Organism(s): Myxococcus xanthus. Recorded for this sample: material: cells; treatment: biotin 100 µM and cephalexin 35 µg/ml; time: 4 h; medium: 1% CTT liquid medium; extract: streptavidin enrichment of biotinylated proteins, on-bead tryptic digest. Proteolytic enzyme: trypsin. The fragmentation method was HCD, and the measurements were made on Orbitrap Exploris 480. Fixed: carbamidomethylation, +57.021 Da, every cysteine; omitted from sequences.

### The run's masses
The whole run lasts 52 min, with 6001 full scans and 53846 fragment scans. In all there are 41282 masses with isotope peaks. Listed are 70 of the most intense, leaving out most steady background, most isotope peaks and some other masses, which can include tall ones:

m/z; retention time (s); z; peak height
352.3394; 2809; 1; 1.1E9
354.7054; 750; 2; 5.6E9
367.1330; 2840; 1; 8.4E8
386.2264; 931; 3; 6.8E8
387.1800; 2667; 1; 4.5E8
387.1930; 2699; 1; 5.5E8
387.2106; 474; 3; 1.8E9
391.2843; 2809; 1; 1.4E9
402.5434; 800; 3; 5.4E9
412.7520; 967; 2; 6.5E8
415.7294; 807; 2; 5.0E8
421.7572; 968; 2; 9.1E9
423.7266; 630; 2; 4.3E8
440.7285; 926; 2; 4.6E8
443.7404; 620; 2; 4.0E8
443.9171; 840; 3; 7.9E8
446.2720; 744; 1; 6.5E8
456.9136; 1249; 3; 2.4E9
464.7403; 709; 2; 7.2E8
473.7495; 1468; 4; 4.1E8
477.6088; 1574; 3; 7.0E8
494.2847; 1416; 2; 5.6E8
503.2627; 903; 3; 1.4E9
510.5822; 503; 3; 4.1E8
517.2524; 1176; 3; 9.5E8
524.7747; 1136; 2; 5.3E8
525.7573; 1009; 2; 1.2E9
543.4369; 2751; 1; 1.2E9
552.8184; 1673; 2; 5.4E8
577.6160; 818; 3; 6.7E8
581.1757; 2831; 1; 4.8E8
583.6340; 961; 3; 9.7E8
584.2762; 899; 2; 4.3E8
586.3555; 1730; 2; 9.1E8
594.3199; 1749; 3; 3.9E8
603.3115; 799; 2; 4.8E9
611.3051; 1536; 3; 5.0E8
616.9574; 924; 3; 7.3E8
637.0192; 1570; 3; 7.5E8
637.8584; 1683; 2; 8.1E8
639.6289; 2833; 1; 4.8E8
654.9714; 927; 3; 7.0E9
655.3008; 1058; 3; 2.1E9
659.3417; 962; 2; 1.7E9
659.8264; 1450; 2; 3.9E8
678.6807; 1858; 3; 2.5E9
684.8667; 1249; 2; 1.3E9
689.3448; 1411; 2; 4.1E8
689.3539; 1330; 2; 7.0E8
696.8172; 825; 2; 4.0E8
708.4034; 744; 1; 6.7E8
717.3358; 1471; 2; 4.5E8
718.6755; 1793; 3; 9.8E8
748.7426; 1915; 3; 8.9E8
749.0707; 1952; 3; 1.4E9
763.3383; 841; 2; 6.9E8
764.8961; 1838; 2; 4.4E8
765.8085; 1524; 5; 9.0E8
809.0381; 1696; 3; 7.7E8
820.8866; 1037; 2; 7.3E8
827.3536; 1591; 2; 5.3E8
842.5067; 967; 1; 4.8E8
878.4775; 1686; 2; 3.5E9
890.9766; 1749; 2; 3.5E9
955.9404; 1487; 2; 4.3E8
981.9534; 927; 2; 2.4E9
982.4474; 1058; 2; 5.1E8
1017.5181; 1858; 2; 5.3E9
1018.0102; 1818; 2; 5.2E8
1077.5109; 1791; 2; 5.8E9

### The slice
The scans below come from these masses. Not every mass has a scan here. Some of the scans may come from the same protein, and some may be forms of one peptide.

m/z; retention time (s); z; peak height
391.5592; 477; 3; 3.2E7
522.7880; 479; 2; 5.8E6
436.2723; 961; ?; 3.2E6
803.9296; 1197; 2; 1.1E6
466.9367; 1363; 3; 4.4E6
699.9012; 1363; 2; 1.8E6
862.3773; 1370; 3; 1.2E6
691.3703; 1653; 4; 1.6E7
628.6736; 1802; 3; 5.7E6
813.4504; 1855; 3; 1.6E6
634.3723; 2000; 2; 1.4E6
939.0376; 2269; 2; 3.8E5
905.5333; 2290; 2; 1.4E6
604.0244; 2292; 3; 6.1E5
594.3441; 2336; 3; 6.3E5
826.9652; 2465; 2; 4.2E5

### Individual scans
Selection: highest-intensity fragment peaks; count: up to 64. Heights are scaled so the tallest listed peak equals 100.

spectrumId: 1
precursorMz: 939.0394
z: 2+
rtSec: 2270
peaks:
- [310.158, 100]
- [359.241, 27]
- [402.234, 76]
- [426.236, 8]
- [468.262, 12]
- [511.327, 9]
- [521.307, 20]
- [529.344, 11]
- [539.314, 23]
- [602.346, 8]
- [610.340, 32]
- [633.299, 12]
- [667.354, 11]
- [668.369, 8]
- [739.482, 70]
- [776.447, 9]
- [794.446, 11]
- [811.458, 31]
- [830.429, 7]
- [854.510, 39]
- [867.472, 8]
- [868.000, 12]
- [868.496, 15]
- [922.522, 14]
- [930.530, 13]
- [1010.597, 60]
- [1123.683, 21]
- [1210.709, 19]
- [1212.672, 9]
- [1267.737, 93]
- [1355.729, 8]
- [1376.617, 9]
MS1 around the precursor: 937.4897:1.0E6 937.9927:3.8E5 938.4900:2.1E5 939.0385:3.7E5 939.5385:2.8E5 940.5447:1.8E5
Rank 1: AALK[Biotin]GSLGVDPLGILAR
Posterior probability: 90%
Annotated peaks: 1267.737: y13, 739.482: y7, 1010.597: y10, 854.510: y8, 610.340: b4, 811.458: y14^2+, 359.241: y3, 1123.683: y11, 1210.709: y12, 868.496: y15^2+ M+1, 930.530: precursor-NH3^2+, 468.262: internal LK[Biotin], 868.000: y15^2+, 667.354: b5, 529.344: y5, 867.472: b7

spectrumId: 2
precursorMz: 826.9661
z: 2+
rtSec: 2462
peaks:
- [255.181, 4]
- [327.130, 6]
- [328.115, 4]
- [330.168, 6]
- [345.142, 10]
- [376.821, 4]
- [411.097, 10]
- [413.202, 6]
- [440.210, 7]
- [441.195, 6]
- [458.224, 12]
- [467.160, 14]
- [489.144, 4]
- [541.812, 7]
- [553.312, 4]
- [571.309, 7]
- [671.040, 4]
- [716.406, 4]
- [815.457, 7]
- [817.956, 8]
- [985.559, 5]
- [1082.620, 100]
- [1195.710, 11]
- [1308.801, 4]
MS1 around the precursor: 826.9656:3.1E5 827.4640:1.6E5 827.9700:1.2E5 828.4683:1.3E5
Rank 1: QSELLPGIVGELLER
Posterior probability: 90%
Annotated peaks: 1082.620: y10, 458.224: b4, 1195.710: y11, 345.142: b3, 817.956: precursor-H2O^2+, 571.309: b5, 440.210: b4-H2O, 815.457: y7, 541.812: y10^2+, 441.195: b4-NH3, 327.130: b3-H2O, 330.168: internal SEL, 985.559: y9, 328.115: b3-NH3, 716.406: y6, 1308.801: y12

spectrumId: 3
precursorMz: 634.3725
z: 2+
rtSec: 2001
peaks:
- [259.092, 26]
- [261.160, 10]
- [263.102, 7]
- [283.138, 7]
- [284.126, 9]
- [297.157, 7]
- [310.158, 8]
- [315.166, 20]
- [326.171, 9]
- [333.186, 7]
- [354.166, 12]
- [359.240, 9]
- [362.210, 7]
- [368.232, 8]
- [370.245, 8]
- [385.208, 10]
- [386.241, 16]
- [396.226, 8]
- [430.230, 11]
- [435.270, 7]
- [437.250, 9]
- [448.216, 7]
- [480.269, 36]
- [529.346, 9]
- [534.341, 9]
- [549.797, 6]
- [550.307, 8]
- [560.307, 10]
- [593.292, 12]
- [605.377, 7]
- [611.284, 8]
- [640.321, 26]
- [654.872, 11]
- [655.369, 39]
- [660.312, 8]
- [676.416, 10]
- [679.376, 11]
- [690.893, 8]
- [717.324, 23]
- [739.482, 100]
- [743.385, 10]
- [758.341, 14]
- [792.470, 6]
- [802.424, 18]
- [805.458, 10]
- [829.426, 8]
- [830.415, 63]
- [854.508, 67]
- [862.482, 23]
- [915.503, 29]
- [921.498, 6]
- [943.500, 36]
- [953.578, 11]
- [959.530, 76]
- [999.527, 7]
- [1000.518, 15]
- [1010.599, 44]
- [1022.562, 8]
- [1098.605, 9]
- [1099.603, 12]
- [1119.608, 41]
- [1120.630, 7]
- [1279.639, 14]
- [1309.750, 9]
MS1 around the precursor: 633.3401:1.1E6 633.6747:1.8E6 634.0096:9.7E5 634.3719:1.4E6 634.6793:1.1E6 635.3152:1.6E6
Against scan 1, this peptide measures about 609.33 Da lighter. Recurring here: scan 1's y3, y5, y7, y8 and y10.
Rank 1: GSLGVDPLGILAR
Posterior probability: 99%
Annotated peaks: 739.482: y7, 854.508: y8, 1010.599: y10, 315.166: b4, 953.578: y9, 385.208: internal LGVD, 529.346: y5, 359.240: y3, 326.171: internal DPL, 370.245: y7^2+, 396.226: b5-H2O, 297.157: b4-H2O
Likely co-fragmented peptide: RYGPADGLIPGEAAVFLR (3+, m/z 634.68): 435.270: y3, 534.341: y4, 605.377: y5, 660.312: b6, 676.416: y6, 805.458: y7, 830.415: b8, 862.482: y8, 943.500: b9, 959.530: y9

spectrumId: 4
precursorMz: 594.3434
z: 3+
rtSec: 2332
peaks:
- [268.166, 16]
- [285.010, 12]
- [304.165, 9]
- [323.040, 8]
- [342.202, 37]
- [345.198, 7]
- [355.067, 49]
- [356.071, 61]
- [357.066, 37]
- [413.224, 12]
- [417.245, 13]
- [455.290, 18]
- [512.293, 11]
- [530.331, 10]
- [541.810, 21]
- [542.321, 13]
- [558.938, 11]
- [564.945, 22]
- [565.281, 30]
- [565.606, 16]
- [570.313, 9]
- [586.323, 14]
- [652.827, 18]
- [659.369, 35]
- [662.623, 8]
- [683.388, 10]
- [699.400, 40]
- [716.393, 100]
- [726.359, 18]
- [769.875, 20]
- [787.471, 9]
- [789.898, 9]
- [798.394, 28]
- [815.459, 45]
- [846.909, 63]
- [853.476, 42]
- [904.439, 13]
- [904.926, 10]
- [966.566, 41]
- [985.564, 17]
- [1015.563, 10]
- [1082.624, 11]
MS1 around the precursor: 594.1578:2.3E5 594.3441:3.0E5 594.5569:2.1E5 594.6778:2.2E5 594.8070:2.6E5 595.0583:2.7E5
Against scan 2, this peptide measures about 128.09 Da heavier. Recurring here: that scan's y6, y7, y9, y10 and y10^2+. Moved by the same mass: that scan's b4 to 586.323 (b5 here), b5 to 699.400 (b6 here).
Rank 1: KQSELLPGIVGELLER
Posterior probability: 99%
Annotated peaks: 716.393: y6, 815.459: y7, 853.476: b8, 966.566: b9, 699.400: b6, 659.369: y5, 541.810: y10^2+, 985.564: y9, 268.166: internal LPG, 586.323: b5, 417.245: y3, 1082.624: y10, 530.331: y4, 304.165: y2
Likely co-fragmented peptide: IDLLLDPGSFCELDKFVTHR (4+, m/z 594.56): 342.202: b3, 413.224: y3, 512.293: y4, 1015.563: y8

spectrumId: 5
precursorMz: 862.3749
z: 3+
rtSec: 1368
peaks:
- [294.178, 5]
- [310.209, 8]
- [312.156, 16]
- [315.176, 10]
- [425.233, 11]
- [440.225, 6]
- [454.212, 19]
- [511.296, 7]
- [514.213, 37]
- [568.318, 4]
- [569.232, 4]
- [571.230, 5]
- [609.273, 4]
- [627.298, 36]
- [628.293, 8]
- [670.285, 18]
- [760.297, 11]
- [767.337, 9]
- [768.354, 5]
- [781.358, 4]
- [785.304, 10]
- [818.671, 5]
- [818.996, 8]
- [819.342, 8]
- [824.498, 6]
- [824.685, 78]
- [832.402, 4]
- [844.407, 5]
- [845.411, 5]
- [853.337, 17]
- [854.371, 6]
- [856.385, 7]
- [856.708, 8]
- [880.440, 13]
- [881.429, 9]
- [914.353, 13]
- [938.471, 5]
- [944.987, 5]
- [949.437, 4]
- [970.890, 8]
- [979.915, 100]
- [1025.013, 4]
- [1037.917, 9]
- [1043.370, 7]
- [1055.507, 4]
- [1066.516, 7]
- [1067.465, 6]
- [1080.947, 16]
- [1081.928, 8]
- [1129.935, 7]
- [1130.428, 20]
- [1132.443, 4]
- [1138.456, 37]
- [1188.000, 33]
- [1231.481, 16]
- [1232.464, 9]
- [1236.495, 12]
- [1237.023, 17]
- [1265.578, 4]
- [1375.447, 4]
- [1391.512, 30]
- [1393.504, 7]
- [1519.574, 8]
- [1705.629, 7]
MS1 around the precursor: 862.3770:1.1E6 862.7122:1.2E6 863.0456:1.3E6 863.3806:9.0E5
Rank 1: LPVDSDPGVWKCTSEEDTDCFK
Posterior probability: 99%
Annotated peaks: 979.915: y16^2+, 824.685: y21^3+, 514.213: internal PVDSD, 1138.456: y19^2+, 627.298: b6, 1188.000: y20^2+, 1391.512: y11, 1130.428: y9, 454.212: y3, 670.285: y5, 853.337: y13^2+, 1080.947: y18^2+, 1231.481: y10, 312.156: internal PVD, 914.353: y7, 880.440: b9, 425.233: b4, 760.297: y12^2+, 785.304: y6, 310.209: b3, 856.708: precursor-NH3^3+, 1519.574: y12, 1066.516: b10, 1129.935: y19-NH3^2+, 856.385: precursor-H2O^3+, 440.225: internal PGVW, 294.178: y2, 569.232: y4, 781.358: b8, 568.318: internal PGVWK

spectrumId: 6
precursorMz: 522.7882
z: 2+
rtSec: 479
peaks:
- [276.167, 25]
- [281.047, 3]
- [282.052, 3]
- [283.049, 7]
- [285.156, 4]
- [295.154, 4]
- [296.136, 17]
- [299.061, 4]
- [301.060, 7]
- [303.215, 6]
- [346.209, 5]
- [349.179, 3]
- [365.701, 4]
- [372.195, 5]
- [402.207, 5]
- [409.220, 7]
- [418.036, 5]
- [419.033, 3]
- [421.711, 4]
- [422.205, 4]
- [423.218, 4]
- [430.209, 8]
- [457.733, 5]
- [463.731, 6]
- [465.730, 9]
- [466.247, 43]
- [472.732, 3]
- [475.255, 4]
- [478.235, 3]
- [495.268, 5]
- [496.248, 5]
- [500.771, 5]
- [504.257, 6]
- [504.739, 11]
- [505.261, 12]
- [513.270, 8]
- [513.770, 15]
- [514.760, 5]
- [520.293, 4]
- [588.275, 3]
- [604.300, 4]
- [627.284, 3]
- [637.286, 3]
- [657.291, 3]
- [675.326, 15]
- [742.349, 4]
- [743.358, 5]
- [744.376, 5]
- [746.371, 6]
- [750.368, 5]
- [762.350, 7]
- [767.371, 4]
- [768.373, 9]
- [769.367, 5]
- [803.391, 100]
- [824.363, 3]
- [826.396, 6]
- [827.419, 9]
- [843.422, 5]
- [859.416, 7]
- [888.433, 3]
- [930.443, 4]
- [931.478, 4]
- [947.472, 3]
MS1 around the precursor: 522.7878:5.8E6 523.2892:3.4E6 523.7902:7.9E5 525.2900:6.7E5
Rank 1: LKGAAEEQAK
Posterior probability: 99%
Annotated peaks: 803.391: y8, 466.247: y9^2+, 675.326: y6, 827.419: b8, 746.371: y7, 457.733: y9-NH3^2+, 346.209: y3, 931.478: y9, 475.255: y4, 604.300: y5

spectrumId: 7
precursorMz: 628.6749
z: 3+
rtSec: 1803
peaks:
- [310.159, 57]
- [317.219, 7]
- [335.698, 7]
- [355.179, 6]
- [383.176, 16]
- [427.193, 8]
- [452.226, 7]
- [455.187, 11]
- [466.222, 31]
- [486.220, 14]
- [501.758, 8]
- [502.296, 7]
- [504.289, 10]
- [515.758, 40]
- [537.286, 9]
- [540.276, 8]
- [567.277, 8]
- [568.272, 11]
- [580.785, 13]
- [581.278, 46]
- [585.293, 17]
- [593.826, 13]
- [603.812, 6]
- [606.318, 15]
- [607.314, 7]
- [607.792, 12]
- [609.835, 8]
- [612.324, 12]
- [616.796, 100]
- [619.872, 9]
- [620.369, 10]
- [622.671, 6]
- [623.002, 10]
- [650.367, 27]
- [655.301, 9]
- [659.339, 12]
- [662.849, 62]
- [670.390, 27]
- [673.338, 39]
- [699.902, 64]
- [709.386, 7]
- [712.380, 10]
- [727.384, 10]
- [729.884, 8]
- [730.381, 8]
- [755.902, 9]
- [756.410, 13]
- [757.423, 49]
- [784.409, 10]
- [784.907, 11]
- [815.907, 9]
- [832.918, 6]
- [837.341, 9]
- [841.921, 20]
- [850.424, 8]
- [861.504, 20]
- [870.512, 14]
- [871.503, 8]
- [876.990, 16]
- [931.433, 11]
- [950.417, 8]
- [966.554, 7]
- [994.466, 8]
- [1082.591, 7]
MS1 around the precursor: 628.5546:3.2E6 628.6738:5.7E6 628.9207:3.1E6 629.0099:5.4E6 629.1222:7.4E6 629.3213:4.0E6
Rank 1: MK[Biotin]VILREDIENLGK
Posterior probability: 90%
Annotated peaks: 699.902: y12^2+, 650.367: y11^2+, 585.293: b3, 876.990: y13^2+, 606.318: b8^2+, 486.220: b2, 593.826: y10^2+, 568.272: b3-NH3, 784.907: b11^2+ M+1, 727.384: b10^2+, 784.409: b11^2+, 623.002: precursor-NH3^3+, 537.286: y9^2+, 567.277: b3-H2O, 317.219: y3, 622.671: precursor-H2O^3+

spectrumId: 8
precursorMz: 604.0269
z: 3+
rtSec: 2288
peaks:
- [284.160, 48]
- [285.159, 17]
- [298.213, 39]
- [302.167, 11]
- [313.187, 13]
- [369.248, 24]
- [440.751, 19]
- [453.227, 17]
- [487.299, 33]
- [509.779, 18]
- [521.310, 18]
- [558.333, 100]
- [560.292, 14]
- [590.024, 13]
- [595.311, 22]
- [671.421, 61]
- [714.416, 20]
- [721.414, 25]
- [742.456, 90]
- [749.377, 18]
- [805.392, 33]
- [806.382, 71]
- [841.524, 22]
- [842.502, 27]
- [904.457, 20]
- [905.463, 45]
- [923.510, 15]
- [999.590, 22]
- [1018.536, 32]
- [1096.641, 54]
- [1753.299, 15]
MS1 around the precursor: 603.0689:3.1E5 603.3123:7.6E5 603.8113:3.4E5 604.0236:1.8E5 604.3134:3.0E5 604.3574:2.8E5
Rank 1: LLAAPTFPSAVALAQLAR
Posterior probability: 99%
Annotated peaks: 558.333: y5, 742.456: y7, 671.421: y6, 1096.641: y11, 298.213: b3, 487.299: y4, 721.414: y14^2+, 369.248: b4, 841.524: y8, 999.590: y10, 714.416: b7, 313.187: internal LAQ

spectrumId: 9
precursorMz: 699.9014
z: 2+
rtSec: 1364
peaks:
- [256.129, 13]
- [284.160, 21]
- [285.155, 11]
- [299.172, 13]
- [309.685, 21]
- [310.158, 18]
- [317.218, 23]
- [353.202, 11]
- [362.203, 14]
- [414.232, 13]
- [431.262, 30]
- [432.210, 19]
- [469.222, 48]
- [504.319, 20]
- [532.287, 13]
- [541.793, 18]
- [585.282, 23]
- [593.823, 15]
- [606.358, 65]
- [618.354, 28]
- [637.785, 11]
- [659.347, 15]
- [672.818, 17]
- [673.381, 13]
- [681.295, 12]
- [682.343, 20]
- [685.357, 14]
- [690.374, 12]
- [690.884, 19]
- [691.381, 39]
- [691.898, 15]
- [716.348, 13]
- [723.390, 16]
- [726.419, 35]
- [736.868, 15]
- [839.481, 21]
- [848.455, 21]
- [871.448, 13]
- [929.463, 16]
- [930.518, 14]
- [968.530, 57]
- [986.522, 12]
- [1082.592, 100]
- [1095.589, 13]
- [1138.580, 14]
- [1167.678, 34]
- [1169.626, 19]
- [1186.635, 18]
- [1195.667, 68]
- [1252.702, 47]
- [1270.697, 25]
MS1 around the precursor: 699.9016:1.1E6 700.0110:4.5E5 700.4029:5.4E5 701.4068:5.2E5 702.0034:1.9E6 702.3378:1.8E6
Against scan 7, the neutral mass is about 485.21 Da lighter. Recurring here: that scan's y3 and y10^2+. Moved by the same mass, divided by the ion's charge: scan 7's b11^2+ to 541.793 (b9^2+ here).
Rank 1: VILREDIENLGK
Posterior probability: 99%
Annotated peaks: 1082.592: b9, 1195.667: b10, 968.530: b8, 1252.702: b11, 691.381: precursor-NH3^2+, 726.419: b6, 1167.678: a10, 431.262: y4, 317.218: y3, 1169.626: y10-NH3, 690.884: precursor-H2O^2+, 541.793: b9^2+, 1186.635: y10, 593.823: y10^2+, 414.232: y4-NH3, 673.381: y6, 285.155: internal NLG

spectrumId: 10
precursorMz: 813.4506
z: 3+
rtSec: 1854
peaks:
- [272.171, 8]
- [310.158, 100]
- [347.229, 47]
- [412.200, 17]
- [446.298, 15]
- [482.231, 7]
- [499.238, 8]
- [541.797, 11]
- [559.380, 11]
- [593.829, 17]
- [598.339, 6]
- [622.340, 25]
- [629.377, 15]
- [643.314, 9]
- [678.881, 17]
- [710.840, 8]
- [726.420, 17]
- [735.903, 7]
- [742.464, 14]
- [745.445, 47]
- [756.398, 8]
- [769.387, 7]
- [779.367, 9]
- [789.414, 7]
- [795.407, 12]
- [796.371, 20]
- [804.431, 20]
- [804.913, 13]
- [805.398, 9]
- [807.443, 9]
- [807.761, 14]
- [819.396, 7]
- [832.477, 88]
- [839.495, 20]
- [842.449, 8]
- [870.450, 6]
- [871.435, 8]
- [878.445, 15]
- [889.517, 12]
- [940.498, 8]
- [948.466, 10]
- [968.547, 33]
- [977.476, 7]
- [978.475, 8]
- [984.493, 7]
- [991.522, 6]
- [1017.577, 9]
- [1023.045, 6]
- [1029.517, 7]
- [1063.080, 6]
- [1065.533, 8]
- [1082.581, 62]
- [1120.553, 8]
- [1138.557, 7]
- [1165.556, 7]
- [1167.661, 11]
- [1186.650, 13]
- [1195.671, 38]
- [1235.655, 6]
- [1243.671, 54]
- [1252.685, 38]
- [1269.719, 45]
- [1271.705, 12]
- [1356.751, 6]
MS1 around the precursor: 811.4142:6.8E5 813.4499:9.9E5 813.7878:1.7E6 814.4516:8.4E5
Compared with scan 9, this peptide measures about 1039.54 Da heavier. Shared peaks include scan 9's b6, b8, b9, b9^2+, b10 and b11. Moved by the same mass: scan 9's y3 to 1356.751 (y11 here).
Rank 1: VILREDIENLGK[Biotin]SGELVTVK
Posterior probability: 90%
Annotated peaks: 832.477: y8, 1082.581: b9, 1243.671: y10, 745.445: y7, 347.229: y3, 1195.671: b10, 1252.685: b11, 968.547: b8, 622.340: y10^2+, 839.495: b7, 593.829: y9^2+, 412.200: internal GK[Biotin], 726.420: b6, 678.881: y11^2+, 446.298: y4, 1186.650: y9, 541.797: b9^2+, 559.380: y5, 807.443: precursor-H2O^3+, 735.903: y12^2+, 1235.655: b11-NH3, 1356.751: y11, 598.339: b10^2+

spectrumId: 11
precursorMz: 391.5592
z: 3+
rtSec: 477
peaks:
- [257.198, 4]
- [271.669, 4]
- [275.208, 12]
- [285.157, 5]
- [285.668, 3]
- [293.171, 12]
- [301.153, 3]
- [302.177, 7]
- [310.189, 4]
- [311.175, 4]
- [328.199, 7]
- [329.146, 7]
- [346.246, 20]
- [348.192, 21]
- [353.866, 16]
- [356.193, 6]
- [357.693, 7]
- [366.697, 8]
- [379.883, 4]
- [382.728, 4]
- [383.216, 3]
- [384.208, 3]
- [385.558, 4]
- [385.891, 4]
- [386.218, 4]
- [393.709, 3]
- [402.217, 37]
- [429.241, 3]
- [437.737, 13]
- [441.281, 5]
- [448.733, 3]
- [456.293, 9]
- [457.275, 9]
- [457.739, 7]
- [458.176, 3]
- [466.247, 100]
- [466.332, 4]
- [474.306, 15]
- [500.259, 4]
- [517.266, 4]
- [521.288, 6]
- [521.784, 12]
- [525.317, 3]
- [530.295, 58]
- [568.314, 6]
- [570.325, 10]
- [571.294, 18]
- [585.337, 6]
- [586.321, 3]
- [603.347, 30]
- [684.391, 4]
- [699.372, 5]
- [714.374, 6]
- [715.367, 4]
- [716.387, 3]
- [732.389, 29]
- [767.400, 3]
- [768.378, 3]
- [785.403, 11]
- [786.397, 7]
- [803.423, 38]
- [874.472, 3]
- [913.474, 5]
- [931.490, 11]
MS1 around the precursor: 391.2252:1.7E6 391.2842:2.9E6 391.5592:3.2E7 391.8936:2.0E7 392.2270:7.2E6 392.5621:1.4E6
Against scan 6, the neutral mass is about 128.09 Da heavier. Moved by the same mass: scan 6's y3 to 474.306 (y4 here), y4 to 603.347 (y5 here), y5 to 732.389 (y6 here), y6 to 803.423 (y7 here), y7 to 874.472 (y8 here).
Rank 1: LKGAAEEQAKK
Posterior probability: 99%
Annotated peaks: 466.247: y9^2+, 530.295: y10^2+, 803.423: y7, 402.217: y7^2+, 603.347: y5, 732.389: y6, 346.246: y3, 353.866: y10^3+, 474.306: y4, 437.737: y8^2+, 275.208: y2, 521.784: y10-NH3^2+, 293.171: y5-H2O^2+, 931.490: y9, 570.325: b6, 457.275: y4-NH3, 456.293: y4-H2O, 366.697: y6^2+, 457.739: y9-NH3^2+, 786.397: y7-NH3, 302.177: y5^2+, 329.146: internal EQA, 357.693: y6-H2O^2+, 328.199: internal QAK, 521.288: y10-H2O^2+, 714.374: y6-H2O, 585.337: y5-H2O, 913.474: y9-H2O, 441.281: b5, 699.372: b7, 715.367: y6-NH3, 385.891: precursor-NH3^3+, 385.558: precursor-H2O^3+, 257.198: y2-H2O, 874.472: y8, 285.668: b6^2+, 586.321: y5-NH3, 393.709: y7-NH3^2+

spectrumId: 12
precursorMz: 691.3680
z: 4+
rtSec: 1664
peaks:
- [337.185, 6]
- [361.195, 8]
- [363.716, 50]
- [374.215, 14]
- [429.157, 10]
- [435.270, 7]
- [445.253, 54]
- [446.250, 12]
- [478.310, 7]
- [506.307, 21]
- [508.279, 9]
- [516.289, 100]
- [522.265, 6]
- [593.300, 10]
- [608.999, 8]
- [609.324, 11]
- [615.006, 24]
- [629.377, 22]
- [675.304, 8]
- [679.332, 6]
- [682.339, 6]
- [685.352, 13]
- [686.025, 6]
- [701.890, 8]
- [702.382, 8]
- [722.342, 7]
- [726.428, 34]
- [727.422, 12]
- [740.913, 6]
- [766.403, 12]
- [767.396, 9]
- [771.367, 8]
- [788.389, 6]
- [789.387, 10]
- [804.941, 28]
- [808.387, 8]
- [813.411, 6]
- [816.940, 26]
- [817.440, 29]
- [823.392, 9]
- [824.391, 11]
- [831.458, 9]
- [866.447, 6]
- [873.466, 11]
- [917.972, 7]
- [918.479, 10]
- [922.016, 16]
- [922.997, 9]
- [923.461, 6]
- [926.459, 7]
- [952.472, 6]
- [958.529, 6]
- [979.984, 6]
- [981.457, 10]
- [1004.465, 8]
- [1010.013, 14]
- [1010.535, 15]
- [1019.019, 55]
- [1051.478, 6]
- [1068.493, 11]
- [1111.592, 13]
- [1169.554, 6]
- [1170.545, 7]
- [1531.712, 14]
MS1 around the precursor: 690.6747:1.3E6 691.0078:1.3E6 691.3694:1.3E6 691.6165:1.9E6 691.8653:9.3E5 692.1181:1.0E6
Rank 1: LLAHAPLDTTPVHLEPESDPLAAAQR
Posterior probability: 90%
Annotated peaks: 516.289: y5, 1019.019: b19^2+, 445.253: y4, 363.716: y7^2+, 726.428: y7, 804.941: b15^2+, 629.377: y6, 506.307: b5, 1010.013: b19-H2O^2+, 374.215: y3, 508.279: b10-H2O^2+, 767.396: y14^2+, 435.270: b4

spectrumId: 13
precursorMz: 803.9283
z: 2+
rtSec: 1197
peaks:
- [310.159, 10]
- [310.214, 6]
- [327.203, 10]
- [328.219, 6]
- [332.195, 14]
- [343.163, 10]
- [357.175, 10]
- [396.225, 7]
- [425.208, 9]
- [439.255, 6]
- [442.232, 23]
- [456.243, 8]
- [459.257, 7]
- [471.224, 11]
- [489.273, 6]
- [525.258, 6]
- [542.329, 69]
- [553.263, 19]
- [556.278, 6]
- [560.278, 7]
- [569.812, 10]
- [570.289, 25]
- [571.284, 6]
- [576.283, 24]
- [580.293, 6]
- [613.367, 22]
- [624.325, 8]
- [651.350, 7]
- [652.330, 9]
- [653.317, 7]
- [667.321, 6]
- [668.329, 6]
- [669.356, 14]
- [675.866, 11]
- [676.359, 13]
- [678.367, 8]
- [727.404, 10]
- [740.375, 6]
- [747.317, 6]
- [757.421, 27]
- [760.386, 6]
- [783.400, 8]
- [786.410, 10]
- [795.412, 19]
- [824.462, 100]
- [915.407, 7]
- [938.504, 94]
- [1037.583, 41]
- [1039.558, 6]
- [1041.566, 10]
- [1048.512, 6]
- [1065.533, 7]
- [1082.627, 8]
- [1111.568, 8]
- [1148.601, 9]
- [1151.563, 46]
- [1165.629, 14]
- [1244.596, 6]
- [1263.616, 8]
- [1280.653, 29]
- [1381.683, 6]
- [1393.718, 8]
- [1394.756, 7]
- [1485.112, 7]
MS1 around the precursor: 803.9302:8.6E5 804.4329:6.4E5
Rank 1: VNLDQVNPNAPLGQK
Posterior probability: 99%
Annotated peaks: 824.462: y8, 938.504: y9, 542.329: y5, 1037.583: y10, 1280.653: y12, 570.289: b5, 442.232: b4, 613.367: y6, 553.263: b5-NH3, 795.412: precursor-NH3^2+, 1165.629: y11, 669.356: b6, 332.195: y3, 357.175: internal LDQ, 343.163: internal NLD, 727.404: y7, 327.203: b3, 652.330: b6-NH3, 1148.601: y11-NH3, 425.208: b4-NH3, 783.400: b7, 456.243: internal LDQV, 1263.616: y12-NH3, 396.225: internal NAPL, 651.350: b6-H2O, 1065.533: b10, 1048.512: b10-NH3

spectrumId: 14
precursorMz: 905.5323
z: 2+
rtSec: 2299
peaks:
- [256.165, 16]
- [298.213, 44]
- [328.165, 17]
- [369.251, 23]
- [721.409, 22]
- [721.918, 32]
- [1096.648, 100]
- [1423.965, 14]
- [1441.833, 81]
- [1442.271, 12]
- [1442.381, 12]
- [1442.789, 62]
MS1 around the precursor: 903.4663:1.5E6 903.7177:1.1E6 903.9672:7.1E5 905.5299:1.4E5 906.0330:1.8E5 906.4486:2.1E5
Same neutral mass as scan 8, at another charge and at about the same time. Shared peaks include scan 8's b3, b4, y11 and y14^2+.
Rank 1: LLAAPTFPSAVALAQLAR
Posterior probability: 60%
Also possible: none of these (40%)
Annotated peaks: 1096.648: y11, 1441.833: y14, 298.213: b3, 369.251: b4, 721.409: y14^2+, 256.165: internal LAA

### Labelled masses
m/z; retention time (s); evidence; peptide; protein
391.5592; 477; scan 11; LKGAAEEQAKK; rplI
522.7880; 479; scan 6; LKGAAEEQAK; rplI
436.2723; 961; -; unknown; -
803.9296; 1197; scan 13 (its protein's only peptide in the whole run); VNLDQVNPNAPLGQK; Pilus biogenesis operon protein (Q1DFD7) (rests on one peptide)
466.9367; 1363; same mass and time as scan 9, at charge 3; VILREDIENLGK; rplI
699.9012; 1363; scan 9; VILREDIENLGK; rplI
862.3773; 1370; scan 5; LPVDSDPGVWKCTSEEDTDCFK; Lipoprotein (Q1CWM1)
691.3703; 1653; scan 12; LLAHAPLDTTPVHLEPESDPLAAAQR; mutA
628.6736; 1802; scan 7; MK[Biotin]VILREDIENLGK; rplI
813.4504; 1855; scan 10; VILREDIENLGK[Biotin]SGELVTVK; rplI
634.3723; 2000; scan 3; GSLGVDPLGILAR; mutA
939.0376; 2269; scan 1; AALK[Biotin]GSLGVDPLGILAR; mutA
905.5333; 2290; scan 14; LLAAPTFPSAVALAQLAR (uncertain); tsaB, if the peptide is right
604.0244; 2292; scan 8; LLAAPTFPSAVALAQLAR; tsaB
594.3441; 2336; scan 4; KQSELLPGIVGELLER; tsaB
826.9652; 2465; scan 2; QSELLPGIVGELLER; tsaB

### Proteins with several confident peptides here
- Scans 1, 3 and 12: 3 peptides of Methylmalonyl-CoA mutase, beta subunit (mutA, Q1DA38). These scans cover residues 129-154 and 167-183 of its 626 residues.
- Scans 2, 4 and 8: 3 peptides of tRNA (Adenosine(37)-N6)-threonylcarbamoyltransferase complex dimerization subunit type 1 TsaB (tsaB, A0A7Y4HH81). These scans cover residues 48-63 and 194-211 of its 255 residues. Scan 14 may belong here too.
- Scans 6, 7, 9, 10 and 11: 5 peptides of Large ribosomal subunit protein bL9 (rplI, Q1D289). These scans cover residues 1-22 and 61-71 of its 147 residues.